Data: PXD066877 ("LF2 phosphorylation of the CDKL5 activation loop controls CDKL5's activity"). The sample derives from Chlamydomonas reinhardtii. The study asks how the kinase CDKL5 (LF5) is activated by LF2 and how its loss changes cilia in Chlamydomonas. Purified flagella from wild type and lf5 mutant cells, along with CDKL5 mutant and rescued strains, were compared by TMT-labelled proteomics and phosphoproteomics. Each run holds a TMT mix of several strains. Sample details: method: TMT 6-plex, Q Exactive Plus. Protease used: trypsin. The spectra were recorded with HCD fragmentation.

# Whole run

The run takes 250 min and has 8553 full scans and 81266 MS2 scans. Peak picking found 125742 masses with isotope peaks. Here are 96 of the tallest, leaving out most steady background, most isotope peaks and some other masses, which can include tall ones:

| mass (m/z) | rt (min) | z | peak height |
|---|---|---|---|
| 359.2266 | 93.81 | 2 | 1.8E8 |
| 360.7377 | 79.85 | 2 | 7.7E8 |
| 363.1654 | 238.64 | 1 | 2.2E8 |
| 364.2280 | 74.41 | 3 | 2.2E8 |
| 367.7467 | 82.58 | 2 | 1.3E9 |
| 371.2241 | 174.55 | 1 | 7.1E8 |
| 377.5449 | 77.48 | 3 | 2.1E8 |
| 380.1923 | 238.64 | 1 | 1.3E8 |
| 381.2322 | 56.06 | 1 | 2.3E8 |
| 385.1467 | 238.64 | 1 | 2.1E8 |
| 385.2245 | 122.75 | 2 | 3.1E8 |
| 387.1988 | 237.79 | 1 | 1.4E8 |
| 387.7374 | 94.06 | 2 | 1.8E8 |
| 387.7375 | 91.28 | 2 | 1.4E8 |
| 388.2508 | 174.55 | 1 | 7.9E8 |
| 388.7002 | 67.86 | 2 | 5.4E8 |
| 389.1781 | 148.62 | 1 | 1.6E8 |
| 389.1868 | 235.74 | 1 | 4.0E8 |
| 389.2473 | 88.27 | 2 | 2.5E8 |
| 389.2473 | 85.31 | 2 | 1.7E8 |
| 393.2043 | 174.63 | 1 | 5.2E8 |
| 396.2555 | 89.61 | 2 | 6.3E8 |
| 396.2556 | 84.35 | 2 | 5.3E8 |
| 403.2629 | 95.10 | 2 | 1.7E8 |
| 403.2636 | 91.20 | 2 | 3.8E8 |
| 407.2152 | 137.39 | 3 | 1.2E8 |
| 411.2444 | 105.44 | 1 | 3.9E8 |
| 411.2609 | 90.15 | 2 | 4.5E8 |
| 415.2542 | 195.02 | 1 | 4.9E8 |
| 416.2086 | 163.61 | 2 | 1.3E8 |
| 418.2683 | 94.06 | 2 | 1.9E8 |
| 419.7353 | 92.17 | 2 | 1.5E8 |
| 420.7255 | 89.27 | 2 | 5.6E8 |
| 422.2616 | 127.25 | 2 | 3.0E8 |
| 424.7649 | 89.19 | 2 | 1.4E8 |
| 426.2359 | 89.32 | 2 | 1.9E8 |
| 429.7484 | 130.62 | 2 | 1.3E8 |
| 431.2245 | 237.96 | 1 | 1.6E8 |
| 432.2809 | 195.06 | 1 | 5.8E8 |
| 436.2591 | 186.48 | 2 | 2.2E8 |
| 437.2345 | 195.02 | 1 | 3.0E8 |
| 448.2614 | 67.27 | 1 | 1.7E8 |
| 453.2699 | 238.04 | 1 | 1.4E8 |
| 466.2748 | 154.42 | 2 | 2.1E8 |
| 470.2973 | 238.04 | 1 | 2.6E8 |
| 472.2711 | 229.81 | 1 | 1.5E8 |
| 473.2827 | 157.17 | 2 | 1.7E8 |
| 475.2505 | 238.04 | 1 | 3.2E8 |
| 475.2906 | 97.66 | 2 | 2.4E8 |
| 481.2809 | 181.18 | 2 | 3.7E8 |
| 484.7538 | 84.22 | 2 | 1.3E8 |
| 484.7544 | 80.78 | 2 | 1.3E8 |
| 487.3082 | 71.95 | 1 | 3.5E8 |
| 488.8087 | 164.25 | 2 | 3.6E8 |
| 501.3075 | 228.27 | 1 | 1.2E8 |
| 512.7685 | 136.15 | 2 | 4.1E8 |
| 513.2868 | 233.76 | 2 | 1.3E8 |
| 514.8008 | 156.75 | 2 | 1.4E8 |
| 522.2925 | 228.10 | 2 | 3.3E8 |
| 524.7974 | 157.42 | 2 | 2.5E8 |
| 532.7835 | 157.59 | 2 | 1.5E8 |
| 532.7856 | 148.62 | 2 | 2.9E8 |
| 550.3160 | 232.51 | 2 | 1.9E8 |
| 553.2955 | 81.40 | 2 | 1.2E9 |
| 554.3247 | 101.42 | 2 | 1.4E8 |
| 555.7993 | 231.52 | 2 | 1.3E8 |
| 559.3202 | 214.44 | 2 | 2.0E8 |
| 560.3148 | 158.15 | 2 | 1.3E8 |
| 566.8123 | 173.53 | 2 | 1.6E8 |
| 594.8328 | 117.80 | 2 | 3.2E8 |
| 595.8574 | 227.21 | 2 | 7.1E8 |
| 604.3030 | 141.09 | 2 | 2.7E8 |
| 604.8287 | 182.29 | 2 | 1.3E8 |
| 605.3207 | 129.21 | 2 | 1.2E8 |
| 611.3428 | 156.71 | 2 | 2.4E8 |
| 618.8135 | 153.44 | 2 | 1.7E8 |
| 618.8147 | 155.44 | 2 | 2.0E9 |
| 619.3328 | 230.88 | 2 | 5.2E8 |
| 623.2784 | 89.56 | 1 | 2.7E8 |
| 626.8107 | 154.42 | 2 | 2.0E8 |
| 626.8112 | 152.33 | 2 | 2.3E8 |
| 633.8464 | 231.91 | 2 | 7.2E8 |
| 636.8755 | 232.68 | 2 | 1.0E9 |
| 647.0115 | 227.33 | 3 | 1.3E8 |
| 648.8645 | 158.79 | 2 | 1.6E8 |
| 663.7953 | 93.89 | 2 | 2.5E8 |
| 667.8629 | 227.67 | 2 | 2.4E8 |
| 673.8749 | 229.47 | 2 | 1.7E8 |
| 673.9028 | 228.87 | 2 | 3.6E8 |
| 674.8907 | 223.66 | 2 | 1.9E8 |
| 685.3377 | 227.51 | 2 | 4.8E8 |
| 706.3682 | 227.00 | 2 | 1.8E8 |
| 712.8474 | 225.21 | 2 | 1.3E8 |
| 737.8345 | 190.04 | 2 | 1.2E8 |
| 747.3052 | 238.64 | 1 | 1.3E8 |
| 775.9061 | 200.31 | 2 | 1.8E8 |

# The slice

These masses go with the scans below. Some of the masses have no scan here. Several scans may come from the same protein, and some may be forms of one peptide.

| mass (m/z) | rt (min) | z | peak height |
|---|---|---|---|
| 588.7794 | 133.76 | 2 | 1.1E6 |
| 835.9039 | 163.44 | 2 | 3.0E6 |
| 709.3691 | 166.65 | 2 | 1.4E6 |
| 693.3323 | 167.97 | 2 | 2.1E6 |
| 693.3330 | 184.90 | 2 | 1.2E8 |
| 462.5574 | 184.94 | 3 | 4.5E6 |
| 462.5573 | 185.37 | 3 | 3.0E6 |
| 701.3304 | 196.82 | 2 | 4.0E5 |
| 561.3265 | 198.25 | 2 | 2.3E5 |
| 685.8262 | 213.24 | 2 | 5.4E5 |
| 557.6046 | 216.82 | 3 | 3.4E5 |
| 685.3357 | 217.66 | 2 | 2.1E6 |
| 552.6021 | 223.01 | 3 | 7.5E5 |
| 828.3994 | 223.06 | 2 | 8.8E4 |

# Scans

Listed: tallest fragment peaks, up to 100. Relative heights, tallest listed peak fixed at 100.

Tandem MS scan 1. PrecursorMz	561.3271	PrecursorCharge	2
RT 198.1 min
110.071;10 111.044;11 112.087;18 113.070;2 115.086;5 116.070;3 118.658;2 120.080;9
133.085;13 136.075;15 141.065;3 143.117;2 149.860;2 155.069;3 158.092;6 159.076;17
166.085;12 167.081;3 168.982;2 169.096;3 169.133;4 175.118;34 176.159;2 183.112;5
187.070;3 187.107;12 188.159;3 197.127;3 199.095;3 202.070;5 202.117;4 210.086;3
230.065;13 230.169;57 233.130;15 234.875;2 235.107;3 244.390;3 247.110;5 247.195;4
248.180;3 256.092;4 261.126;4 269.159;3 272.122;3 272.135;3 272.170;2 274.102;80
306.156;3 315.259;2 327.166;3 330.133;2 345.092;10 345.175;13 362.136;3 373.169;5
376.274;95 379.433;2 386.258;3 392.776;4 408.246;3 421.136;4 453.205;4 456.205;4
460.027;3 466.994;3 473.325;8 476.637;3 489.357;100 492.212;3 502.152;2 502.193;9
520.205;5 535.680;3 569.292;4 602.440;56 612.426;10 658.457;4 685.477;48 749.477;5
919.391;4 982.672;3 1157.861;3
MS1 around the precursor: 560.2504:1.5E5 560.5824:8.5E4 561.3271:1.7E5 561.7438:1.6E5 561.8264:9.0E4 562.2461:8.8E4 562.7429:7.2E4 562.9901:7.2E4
Likeliest peptide: TGDVM[Oxidation]ILK[TMT6plex]
Assignment confidence: 0.99
Also possible: nothing close
Ions assigned: 141.065 -> b2-H2O, 159.076 -> b2, 230.169 -> cleaved tag, 233.130 -> internal M[Oxidation]I-CO, 247.110 -> internal VM[Oxidation], 256.092 -> b3-H2O, 261.126 -> internal M[Oxidation]I, 272.122 -> internal GDV, 274.102 -> b3, 345.175 -> a4, 362.136 -> internal DVM[Oxidation], 373.169 -> b4, 376.274 -> y1, 456.205 -> b5-CH4SO, 489.357 -> y2, 492.212 -> a5, 502.193 -> b5-H2O, 520.205 -> b5, 569.292 -> b6-CH4SO, 602.440 -> y3, 685.477 -> y4-CH4SO, 749.477 -> y4

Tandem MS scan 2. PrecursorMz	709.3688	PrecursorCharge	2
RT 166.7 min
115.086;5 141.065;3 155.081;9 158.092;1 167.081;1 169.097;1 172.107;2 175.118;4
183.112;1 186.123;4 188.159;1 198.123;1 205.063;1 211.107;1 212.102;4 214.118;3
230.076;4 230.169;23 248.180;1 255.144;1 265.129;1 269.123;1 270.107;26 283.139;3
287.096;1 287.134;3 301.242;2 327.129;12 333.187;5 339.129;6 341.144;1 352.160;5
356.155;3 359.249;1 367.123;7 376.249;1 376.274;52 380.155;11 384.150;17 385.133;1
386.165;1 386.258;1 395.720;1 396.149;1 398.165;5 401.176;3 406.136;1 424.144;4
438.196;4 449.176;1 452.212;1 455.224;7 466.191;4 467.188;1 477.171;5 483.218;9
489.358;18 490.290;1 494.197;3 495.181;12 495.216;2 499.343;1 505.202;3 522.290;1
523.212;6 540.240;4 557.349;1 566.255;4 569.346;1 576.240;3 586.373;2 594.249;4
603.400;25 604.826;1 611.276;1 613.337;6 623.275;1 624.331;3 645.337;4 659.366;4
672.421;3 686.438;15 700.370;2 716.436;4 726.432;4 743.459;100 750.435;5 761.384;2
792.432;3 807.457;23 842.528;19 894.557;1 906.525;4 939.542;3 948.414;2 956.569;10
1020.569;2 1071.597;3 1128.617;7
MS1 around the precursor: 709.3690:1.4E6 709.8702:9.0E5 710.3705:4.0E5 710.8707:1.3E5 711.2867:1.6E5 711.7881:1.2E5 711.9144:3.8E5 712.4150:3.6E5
Likeliest peptide: AGPGDNVGM[Oxidation]NIK[TMT6plex]
Assignment confidence: 0.99
Also possible: nothing close
Ions assigned: 198.123 -> a3, 212.102 -> internal GPG, 230.169 -> cleaved tag, 255.144 -> a4, 265.129 -> b4-H2O, 270.107 -> internal PGD, 283.139 -> b4, 287.096 -> internal GDN, 327.129 -> internal GPGD, 359.249 -> y1-NH3, 376.274 -> y1, 380.155 -> b5-H2O, 384.150 -> internal PGDN, 386.165 -> internal GDNV, 398.165 -> b5, 483.218 -> internal PGDNV, 489.358 -> y2, 494.197 -> b6-H2O, 495.181 -> b6-NH3, 540.240 -> internal PGDNVG, 586.373 -> y3-NH3, 594.249 -> b7-NH3, 603.400 -> y3, 611.276 -> b7, 613.337 -> y10-CH4SO 2+, 645.337 -> y10 2+, 686.438 -> y4-CH4SO, 743.459 -> y5-CH4SO, 750.435 -> y4, 807.457 -> y5, 842.528 -> y6-CH4SO, 906.525 -> y6, 956.569 -> y7-CH4SO, 1020.569 -> y7, 1071.597 -> y8-CH4SO, 1128.617 -> y9-CH4SO

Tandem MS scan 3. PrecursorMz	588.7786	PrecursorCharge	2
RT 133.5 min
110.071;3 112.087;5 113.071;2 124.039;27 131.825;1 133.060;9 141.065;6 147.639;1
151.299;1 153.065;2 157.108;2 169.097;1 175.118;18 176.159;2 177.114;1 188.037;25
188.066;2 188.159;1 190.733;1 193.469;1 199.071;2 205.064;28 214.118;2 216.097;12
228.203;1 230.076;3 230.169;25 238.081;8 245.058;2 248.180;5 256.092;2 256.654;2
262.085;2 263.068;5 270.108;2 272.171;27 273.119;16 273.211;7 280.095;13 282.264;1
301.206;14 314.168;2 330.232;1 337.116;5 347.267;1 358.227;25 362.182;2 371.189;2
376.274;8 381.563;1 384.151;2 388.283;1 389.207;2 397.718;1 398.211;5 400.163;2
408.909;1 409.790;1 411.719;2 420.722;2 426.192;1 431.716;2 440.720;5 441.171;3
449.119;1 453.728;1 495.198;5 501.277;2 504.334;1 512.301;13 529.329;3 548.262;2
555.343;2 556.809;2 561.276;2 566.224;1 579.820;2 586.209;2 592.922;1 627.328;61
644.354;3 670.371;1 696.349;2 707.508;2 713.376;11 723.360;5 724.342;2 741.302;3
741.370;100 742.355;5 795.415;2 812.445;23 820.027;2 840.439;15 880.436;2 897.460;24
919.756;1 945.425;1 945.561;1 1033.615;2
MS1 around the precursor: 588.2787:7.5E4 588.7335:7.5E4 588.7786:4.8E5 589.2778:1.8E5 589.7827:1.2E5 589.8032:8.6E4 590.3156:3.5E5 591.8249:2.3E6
Likeliest peptide: [TMT6plex]-AGPGDNVGM[Oxidation]N
Assignment confidence: 0.99
Also possible: nothing close
Ions assigned: 133.060 -> y1, 205.064 -> internal GM[Oxidation], 214.118 -> internal NV, 216.097 -> y2-CH4SO, 230.076 -> internal DN, 230.169 -> cleaved tag, 262.085 -> y2-H2O, 263.068 -> y2-NH3, 270.108 -> internal PGD, 273.119 -> y3-CH4SO, 273.211 -> a1, 280.095 -> y2, 301.206 -> b1, 330.232 -> a2, 337.116 -> y3, 358.227 -> b2, 384.151 -> internal PGDN, 512.301 -> b4, 627.328 -> b5, 713.376 -> a6, 723.360 -> b6-H2O, 724.342 -> b6-NH3, 741.370 -> b6, 812.445 -> a7, 840.439 -> b7, 880.436 -> b8-NH3, 897.460 -> b8

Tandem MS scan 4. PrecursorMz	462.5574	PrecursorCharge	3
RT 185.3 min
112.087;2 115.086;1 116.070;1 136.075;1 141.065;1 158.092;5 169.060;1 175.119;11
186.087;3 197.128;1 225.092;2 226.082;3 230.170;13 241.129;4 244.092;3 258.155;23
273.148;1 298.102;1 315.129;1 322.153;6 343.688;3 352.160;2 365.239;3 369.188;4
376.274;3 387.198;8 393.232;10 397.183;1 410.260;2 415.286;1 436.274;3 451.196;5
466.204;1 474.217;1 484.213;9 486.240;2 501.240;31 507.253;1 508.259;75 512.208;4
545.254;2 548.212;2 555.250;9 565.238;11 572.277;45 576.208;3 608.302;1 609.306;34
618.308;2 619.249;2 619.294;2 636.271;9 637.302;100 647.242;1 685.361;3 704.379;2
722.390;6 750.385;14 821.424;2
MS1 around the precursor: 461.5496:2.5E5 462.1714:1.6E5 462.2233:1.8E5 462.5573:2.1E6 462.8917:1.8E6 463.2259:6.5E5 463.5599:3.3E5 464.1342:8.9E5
Likeliest peptide: [TMT6plex]-YDEIANEM[Oxidation]R
Assignment confidence: 0.99
Also possible: nothing close
Ions assigned: 112.087 -> imm. R-NH3, 136.075 -> imm. Y, 158.092 -> y1-NH3, 175.119 -> y1, 186.087 -> internal AN, 226.082 -> internal NE-H2O, 230.170 -> cleaved tag, 244.092 -> internal NE, 258.155 -> y2-CH4SO, 315.129 -> internal ANE, 322.153 -> y2, 365.239 -> a1, 387.198 -> y3-CH4SO, 393.232 -> b1, 451.196 -> y3, 501.240 -> y4-CH4SO, 508.259 -> b2, 548.212 -> y4-NH3, 565.238 -> y4, 572.277 -> y5-CH4SO, 609.306 -> a3, 619.249 -> y5-NH3, 619.294 -> b3-H2O, 636.271 -> y5, 637.302 -> b3, 685.361 -> y6-CH4SO, 722.390 -> a4, 750.385 -> b4, 821.424 -> b5

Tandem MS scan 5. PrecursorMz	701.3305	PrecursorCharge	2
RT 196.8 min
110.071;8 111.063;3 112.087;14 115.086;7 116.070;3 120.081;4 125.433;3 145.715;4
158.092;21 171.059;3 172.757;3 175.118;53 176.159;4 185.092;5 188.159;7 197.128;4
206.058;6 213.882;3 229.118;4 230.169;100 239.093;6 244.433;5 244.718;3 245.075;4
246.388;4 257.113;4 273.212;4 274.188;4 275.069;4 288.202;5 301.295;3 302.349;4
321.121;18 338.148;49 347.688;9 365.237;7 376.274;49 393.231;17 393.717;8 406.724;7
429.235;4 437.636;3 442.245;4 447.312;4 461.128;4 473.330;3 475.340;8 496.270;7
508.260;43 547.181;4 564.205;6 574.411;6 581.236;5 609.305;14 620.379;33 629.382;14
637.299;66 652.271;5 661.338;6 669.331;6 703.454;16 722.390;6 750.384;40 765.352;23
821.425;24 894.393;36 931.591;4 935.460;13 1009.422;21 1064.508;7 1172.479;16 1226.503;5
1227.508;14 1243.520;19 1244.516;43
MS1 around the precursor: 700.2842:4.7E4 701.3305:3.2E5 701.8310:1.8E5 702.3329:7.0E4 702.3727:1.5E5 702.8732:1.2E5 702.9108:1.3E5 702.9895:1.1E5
Against scan 4, this peptide measures about 16.00 Da heavier. Recurring here: that scan's b1, b2, b3, b4, b5 and y1. Shifted by that mass: that scan's y2 to 338.148, y4 to 581.236, y5 to 652.271.
Likeliest peptide: [TMT6plex]-YDEIANEM[Dioxidation]R
Assignment confidence: 0.90
Also possible: nothing close
Ions assigned: 112.087 -> imm. R-NH3, 158.092 -> y1-NH3, 175.118 -> y1, 230.169 -> cleaved tag, 245.075 -> internal DE, 321.121 -> y2-NH3, 338.148 -> y2, 365.237 -> a1, 393.231 -> b1, 508.260 -> b2, 564.205 -> y4-NH3, 581.236 -> y4, 609.305 -> a3, 637.299 -> b3, 652.271 -> y5, 722.390 -> a4, 750.384 -> b4, 765.352 -> y6, 821.425 -> b5, 894.393 -> y7, 935.460 -> b6, 1009.422 -> y8, 1064.508 -> b7

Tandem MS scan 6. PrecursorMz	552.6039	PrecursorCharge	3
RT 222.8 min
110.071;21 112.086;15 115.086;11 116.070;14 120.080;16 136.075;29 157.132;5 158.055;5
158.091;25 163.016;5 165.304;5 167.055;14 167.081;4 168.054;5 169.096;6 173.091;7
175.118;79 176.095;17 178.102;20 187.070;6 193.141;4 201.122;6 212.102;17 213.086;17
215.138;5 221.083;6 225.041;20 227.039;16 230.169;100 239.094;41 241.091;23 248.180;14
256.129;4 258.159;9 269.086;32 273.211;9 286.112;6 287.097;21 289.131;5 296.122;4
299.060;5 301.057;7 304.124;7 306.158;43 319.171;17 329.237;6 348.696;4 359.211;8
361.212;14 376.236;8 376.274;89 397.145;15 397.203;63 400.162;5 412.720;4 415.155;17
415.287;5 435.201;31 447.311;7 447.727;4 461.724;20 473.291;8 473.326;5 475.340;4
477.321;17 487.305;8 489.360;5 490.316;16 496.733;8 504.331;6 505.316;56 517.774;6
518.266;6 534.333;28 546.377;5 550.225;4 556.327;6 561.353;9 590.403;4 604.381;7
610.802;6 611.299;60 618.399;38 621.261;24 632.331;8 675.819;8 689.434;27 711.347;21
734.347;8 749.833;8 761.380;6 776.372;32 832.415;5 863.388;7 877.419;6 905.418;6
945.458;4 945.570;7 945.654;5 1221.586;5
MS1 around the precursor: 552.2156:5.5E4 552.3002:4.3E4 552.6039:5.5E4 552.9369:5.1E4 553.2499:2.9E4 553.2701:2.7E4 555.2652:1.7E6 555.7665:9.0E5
Likeliest peptide: [TMT6plex]-ERYDEIAN[Deamidated]EMR
Assignment confidence: 0.99
Also possible: nothing close
Ions assigned: 112.086 -> imm. R-NH3, 136.075 -> imm. Y, 158.091 -> y1-NH3, 175.118 -> y1, 230.169 -> cleaved tag, 258.159 -> b2 2+, 289.131 -> y2-NH3, 306.158 -> y2, 359.211 -> b1, 397.203 -> b4 2+, 435.201 -> y3, 461.724 -> b5 2+, 518.266 -> b6 2+, 550.225 -> y4, 611.299 -> b8 2+, 621.261 -> y5, 675.819 -> b9 2+, 734.347 -> y6, 776.372 -> b4-NH3, 863.388 -> y7, 905.418 -> b5-NH3, 1221.586 -> b8

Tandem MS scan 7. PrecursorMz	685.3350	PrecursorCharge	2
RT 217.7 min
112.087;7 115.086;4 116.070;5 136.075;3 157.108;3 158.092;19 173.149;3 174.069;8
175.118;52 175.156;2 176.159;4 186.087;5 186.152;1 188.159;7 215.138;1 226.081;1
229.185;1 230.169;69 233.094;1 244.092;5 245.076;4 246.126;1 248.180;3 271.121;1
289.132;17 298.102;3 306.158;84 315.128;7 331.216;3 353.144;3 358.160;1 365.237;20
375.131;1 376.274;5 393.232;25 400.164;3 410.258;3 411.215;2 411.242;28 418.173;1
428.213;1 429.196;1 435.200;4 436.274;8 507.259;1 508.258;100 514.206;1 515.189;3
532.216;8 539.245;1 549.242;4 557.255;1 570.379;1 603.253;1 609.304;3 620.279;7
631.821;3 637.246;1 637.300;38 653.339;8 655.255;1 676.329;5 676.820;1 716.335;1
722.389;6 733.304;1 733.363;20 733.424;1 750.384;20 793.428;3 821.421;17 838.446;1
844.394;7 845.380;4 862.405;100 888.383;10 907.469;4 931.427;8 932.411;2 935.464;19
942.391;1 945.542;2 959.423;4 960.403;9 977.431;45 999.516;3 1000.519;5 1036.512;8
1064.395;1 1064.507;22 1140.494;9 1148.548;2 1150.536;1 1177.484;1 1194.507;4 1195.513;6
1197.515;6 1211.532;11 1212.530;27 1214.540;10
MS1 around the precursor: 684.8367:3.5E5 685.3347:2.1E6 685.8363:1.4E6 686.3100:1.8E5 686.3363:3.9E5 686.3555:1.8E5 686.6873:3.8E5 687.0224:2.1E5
Compared with scan 4, the neutral mass is about 15.99 Da lighter. Recurring here: that scan's b1, b2, b3, b4, b5 and y1. Shifted by that mass: that scan's y2 to 306.158, y3 to 435.200, y4 to 549.242, y5 to 620.279.
Likeliest peptide: [TMT6plex]-YDEIANEMR
Assignment confidence: 0.99
Also possible: nothing close
Ions assigned: 112.087 -> imm. R-NH3, 136.075 -> imm. Y, 157.108 -> y1-H2O, 158.092 -> y1-NH3, 175.118 -> y1, 186.087 -> internal AN, 226.081 -> internal NE-H2O, 230.169 -> cleaved tag, 244.092 -> internal NE, 245.076 -> internal DE, 289.132 -> y2-NH3, 306.158 -> y2, 315.128 -> internal ANE, 358.160 -> internal DEI, 365.237 -> a1, 375.131 -> internal NEM, 393.232 -> b1, 418.173 -> y3-NH3, 428.213 -> internal EIAN, 429.196 -> internal DEIA, 435.200 -> y3, 508.258 -> b2, 532.216 -> y4-NH3, 549.242 -> y4, 603.253 -> y5-NH3, 609.304 -> a3, 620.279 -> y5, 637.300 -> b3, 676.329 -> parent-H2O 2+, 676.820 -> parent-NH3 2+, 716.335 -> y6-NH3, 722.389 -> a4, 733.363 -> y6, 750.384 -> b4, 793.428 -> a5, 821.421 -> b5, 844.394 -> y7-H2O, 845.380 -> y7-NH3, 862.405 -> y7, 907.469 -> a6, 935.464 -> b6, 959.423 -> y8-H2O, 960.403 -> y8-NH3, 977.431 -> y8, 1036.512 -> a7, 1064.507 -> b7

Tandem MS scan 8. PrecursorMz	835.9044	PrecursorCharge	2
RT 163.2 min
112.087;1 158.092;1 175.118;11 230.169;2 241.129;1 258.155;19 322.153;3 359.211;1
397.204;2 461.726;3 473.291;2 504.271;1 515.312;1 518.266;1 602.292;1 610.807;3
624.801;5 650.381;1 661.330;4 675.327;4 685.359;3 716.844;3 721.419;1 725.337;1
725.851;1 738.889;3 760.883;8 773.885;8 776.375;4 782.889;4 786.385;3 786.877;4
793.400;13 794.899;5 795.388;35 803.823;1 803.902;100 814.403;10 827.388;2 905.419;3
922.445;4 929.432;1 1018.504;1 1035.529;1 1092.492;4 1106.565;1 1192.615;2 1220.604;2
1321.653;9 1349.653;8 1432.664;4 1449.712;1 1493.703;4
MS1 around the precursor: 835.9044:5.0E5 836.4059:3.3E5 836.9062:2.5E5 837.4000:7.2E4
Compared with scan 4, this peptide measures about 285.14 Da heavier. Recurring here: that scan's y1 and y2. Moved by the same mass: that scan's b2 to 793.400 (b4 here), b3 to 922.445 (b5 here), b4 to 1035.529 (b6 here), b5 to 1106.565 (b7 here).
Likeliest peptide: [TMT6plex]-ERYDEIANEM[Oxidation]R
Assignment confidence: 0.99
Also possible: nothing close
Ions assigned: 112.087 -> imm. R-NH3, 158.092 -> y1-NH3, 175.118 -> y1, 230.169 -> cleaved tag, 258.155 -> y2-CH4SO, 322.153 -> y2, 359.211 -> b1, 461.726 -> b5 2+, 515.312 -> b2, 518.266 -> b6 2+, 602.292 -> b8-NH3 2+, 610.807 -> b8 2+, 650.381 -> a3, 675.327 -> b9 2+, 685.359 -> y6-CH4SO, 776.375 -> b4-NH3, 793.400 -> b4, 803.902 -> parent-CH4SO 2+, 814.403 -> y7-CH4SO, 827.388 -> parent-NH3 2+, 905.419 -> b5-NH3, 922.445 -> b5, 929.432 -> y8-CH4SO, 1018.504 -> b6-NH3, 1035.529 -> b6, 1092.492 -> y9-CH4SO, 1106.565 -> b7, 1192.615 -> a8, 1220.604 -> b8, 1321.653 -> a9, 1349.653 -> b9

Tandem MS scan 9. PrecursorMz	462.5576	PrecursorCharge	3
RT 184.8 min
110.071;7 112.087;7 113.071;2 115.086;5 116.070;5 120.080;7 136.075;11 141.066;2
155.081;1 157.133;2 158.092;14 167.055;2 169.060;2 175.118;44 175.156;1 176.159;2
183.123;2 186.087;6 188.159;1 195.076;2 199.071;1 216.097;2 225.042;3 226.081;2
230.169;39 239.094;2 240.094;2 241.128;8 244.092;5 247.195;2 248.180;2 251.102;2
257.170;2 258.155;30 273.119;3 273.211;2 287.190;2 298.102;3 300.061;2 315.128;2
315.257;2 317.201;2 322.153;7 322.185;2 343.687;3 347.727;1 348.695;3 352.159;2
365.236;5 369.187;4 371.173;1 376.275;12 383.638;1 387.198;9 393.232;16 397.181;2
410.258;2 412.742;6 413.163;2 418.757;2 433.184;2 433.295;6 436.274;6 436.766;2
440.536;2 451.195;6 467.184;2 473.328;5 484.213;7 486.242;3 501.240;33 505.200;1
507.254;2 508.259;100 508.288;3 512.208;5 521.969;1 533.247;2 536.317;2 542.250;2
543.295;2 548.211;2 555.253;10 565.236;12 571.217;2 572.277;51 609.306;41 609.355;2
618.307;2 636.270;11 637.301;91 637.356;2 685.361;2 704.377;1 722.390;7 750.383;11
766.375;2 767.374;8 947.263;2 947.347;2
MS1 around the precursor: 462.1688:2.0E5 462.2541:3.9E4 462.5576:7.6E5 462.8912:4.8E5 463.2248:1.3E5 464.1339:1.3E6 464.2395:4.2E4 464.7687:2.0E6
Same precursor as scan 4. The peaks in common include that scan's b2, b3, b4, y1, y2, y3, y4 and y5.
Likeliest peptide: [TMT6plex]-YDEIANEM[Oxidation]R
Assignment confidence: 0.99
Also possible: nothing close
Ions assigned: 112.087 -> imm. R-NH3, 136.075 -> imm. Y, 158.092 -> y1-NH3, 175.118 -> y1, 186.087 -> internal AN, 216.097 -> internal NE-CO, 226.081 -> internal NE-H2O, 230.169 -> cleaved tag, 244.092 -> internal NE, 258.155 -> y2-CH4SO, 315.128 -> internal ANE, 322.153 -> y2, 365.236 -> a1, 387.198 -> y3-CH4SO, 393.232 -> b1, 433.184 -> y3-H2O, 451.195 -> y3, 501.240 -> y4-CH4SO, 508.259 -> b2, 548.211 -> y4-NH3, 565.236 -> y4, 572.277 -> y5-CH4SO, 609.306 -> a3, 636.270 -> y5, 637.301 -> b3, 685.361 -> y6-CH4SO, 722.390 -> a4, 750.383 -> b4

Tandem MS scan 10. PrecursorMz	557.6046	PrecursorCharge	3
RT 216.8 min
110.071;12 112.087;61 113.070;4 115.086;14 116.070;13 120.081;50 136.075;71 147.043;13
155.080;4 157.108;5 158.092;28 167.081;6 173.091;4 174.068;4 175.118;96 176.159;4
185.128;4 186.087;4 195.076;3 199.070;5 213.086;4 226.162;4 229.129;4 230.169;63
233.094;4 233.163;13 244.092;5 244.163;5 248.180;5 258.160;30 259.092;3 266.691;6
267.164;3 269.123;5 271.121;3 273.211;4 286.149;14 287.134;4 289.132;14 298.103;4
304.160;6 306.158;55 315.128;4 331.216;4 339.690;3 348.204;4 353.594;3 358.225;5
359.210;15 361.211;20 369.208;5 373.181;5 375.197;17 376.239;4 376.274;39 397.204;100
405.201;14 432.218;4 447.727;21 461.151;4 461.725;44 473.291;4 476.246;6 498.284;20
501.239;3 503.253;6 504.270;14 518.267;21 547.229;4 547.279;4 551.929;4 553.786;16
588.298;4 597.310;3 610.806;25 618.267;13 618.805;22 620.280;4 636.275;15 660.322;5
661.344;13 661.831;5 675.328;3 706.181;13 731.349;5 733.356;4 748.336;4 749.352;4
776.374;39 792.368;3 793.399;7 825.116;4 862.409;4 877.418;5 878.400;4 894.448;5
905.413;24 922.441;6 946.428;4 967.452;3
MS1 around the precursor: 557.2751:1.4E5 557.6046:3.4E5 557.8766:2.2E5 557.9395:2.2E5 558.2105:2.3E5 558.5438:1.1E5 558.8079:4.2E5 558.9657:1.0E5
Same neutral mass as scan 8, at another charge, but 54 min later. Recurring here: scan 8's b1, b4, b5, b5 2+, b6 2+, b8 2+, b9 2+ and y1.
Likeliest peptide: [TMT6plex]-ERYDEIANEM[Oxidation]R
Assignment confidence: 0.99
Also possible: nothing close
Ions assigned: 112.087 -> imm. R-NH3, 136.075 -> imm. Y, 157.108 -> y1-H2O, 158.092 -> y1-NH3, 175.118 -> y1, 185.128 -> internal IA, 186.087 -> internal AN, 230.169 -> cleaved tag, 244.092 -> internal NE, 258.160 -> b2 2+, 315.128 -> internal ANE, 331.216 -> a1, 339.690 -> b3 2+, 359.210 -> b1, 397.204 -> b4 2+, 461.725 -> b5 2+, 498.284 -> b2-NH3, 501.239 -> y4-CH4SO, 518.267 -> b6 2+, 547.229 -> y4-H2O, 551.929 -> parent-NH3 3+, 553.786 -> b7 2+, 610.806 -> b8 2+, 618.267 -> y5-H2O, 636.275 -> y5, 661.344 -> b3-NH3, 675.328 -> b9 2+, 731.349 -> y6-H2O, 749.352 -> y6, 776.374 -> b4-NH3, 793.399 -> b4, 878.400 -> y7, 894.448 -> a5, 905.413 -> b5-NH3, 922.441 -> b5

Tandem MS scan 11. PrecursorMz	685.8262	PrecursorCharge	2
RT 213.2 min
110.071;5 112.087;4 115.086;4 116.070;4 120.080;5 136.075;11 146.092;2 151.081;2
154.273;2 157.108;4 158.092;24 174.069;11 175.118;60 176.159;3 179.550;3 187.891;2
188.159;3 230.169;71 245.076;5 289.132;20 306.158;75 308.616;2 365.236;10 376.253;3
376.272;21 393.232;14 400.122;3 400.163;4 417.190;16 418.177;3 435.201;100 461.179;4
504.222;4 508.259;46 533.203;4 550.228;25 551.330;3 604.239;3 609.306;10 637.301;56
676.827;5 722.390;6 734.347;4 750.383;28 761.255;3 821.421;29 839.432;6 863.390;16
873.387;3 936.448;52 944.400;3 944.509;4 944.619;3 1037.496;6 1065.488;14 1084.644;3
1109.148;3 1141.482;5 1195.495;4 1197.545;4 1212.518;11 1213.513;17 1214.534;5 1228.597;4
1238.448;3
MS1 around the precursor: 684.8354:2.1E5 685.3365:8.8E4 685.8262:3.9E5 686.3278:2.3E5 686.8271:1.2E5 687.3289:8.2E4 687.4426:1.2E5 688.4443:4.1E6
Relative to scan 7, the neutral mass is about 0.98 Da heavier. Shared peaks include scan 7's b1, b2, b3, b4, b5, y1, y2 and y3. Moved by the same mass: that scan's b6 to 936.448, b7 to 1065.488, y4 to 550.228, y6 to 734.347, y7 to 863.390.
Likeliest peptide: [TMT6plex]-YDEIAN[Deamidated]EMR
Assignment confidence: 0.99
Also possible: nothing close
Ions assigned: 112.087 -> imm. R-NH3, 136.075 -> imm. Y, 157.108 -> y1-H2O, 158.092 -> y1-NH3, 175.118 -> y1, 230.169 -> cleaved tag, 245.076 -> internal DE, 289.132 -> y2-NH3, 306.158 -> y2, 365.236 -> a1, 393.232 -> b1, 417.190 -> y3-H2O, 418.177 -> y3-NH3, 435.201 -> y3, 508.259 -> b2, 533.203 -> y4-NH3, 550.228 -> y4, 604.239 -> y5-NH3, 609.306 -> a3, 637.301 -> b3, 722.390 -> a4, 734.347 -> y6, 750.383 -> b4, 821.421 -> b5, 863.390 -> y7, 936.448 -> b6, 1037.496 -> a7, 1065.488 -> b7

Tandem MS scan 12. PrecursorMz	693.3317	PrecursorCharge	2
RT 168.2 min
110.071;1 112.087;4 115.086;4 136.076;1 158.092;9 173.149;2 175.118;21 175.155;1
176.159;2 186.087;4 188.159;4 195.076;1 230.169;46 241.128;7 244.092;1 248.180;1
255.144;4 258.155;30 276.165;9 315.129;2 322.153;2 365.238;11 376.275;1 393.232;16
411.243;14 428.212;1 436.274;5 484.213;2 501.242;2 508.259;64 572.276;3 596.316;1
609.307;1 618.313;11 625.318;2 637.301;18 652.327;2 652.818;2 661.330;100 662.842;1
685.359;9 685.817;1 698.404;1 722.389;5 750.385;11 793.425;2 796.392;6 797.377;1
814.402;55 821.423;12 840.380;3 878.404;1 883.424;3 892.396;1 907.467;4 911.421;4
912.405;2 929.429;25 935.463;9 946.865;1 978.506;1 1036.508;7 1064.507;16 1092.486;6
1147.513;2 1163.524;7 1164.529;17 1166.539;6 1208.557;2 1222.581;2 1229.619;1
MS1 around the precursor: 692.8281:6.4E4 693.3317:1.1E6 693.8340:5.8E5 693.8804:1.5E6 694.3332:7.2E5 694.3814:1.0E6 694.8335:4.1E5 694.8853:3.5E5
The same neutral mass as scan 4, in a different charge state, but 17 min earlier. Shared peaks include that scan's b1, b2, b3, b4, b5, y1 and y2.
Likeliest peptide: [TMT6plex]-YDEIANEM[Oxidation]R
Assignment confidence: 0.99
Also possible: nothing close
Ions assigned: 112.087 -> imm. R-NH3, 136.076 -> imm. Y, 158.092 -> y1-NH3, 175.118 -> y1, 230.169 -> cleaved tag, 258.155 -> y2-CH4SO, 315.129 -> internal ANE, 322.153 -> y2, 365.238 -> a1, 393.232 -> b1, 428.212 -> internal EIAN, 501.242 -> y4-CH4SO, 508.259 -> b2, 572.276 -> y5-CH4SO, 609.307 -> a3, 637.301 -> b3, 661.330 -> parent-CH4SO 2+, 685.359 -> y6-CH4SO, 722.389 -> a4, 750.385 -> b4, 793.425 -> a5, 814.402 -> y7-CH4SO, 821.423 -> b5, 878.404 -> y7, 907.467 -> a6, 929.429 -> y8-CH4SO, 935.463 -> b6, 1036.508 -> a7, 1064.507 -> b7

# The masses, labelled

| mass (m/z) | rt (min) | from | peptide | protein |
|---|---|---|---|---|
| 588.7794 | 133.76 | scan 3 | [TMT6plex]-AGPGDNVGM[Oxidation]N | Elongation factor Tu, chloroplastic (A0A2K3D3E1) |
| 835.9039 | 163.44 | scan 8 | [TMT6plex]-ERYDEIANEM[Oxidation]R | Elongation factor Tu, chloroplastic (A0A2K3D3E1) |
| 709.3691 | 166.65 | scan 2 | AGPGDNVGM[Oxidation]NIK[TMT6plex] | Elongation factor Tu, chloroplastic (A0A2K3D3E1) |
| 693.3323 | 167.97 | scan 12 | [TMT6plex]-YDEIANEM[Oxidation]R | Elongation factor Tu, chloroplastic (A0A2K3D3E1) |
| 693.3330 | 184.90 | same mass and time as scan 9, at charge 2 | [TMT6plex]-YDEIANEM[Oxidation]R | Elongation factor Tu, chloroplastic (A0A2K3D3E1) |
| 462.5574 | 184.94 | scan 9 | [TMT6plex]-YDEIANEM[Oxidation]R | Elongation factor Tu, chloroplastic (A0A2K3D3E1) |
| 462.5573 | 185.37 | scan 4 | [TMT6plex]-YDEIANEM[Oxidation]R | Elongation factor Tu, chloroplastic (A0A2K3D3E1) |
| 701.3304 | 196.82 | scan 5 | [TMT6plex]-YDEIANEM[Dioxidation]R | Elongation factor Tu, chloroplastic (A0A2K3D3E1) |
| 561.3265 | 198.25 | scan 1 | TGDVM[Oxidation]ILK[TMT6plex] | Elongation factor Tu, chloroplastic (A0A2K3D3E1) |
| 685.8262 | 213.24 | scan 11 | [TMT6plex]-YDEIAN[Deamidated]EMR | Elongation factor Tu, chloroplastic (A0A2K3D3E1) |
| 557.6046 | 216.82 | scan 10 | [TMT6plex]-ERYDEIANEM[Oxidation]R | Elongation factor Tu, chloroplastic (A0A2K3D3E1) |
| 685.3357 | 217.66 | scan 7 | [TMT6plex]-YDEIANEMR | Elongation factor Tu, chloroplastic (A0A2K3D3E1) |
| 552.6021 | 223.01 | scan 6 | [TMT6plex]-ERYDEIAN[Deamidated]EMR | Elongation factor Tu, chloroplastic (A0A2K3D3E1) |
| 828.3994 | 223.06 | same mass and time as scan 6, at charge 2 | [TMT6plex]-ERYDEIAN[Deamidated]EMR | Elongation factor Tu, chloroplastic (A0A2K3D3E1) |

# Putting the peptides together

- Scans 1, 2, 3, 4, 5, 6, 7, 8, 9, 10, 11 and 12: 5 peptides of Elongation factor Tu, chloroplastic (CHLRE_12g498600v5, A0A2K3D3E1). These scans cover residues 211-221, 359-370 and 380-387 of its 502 residues.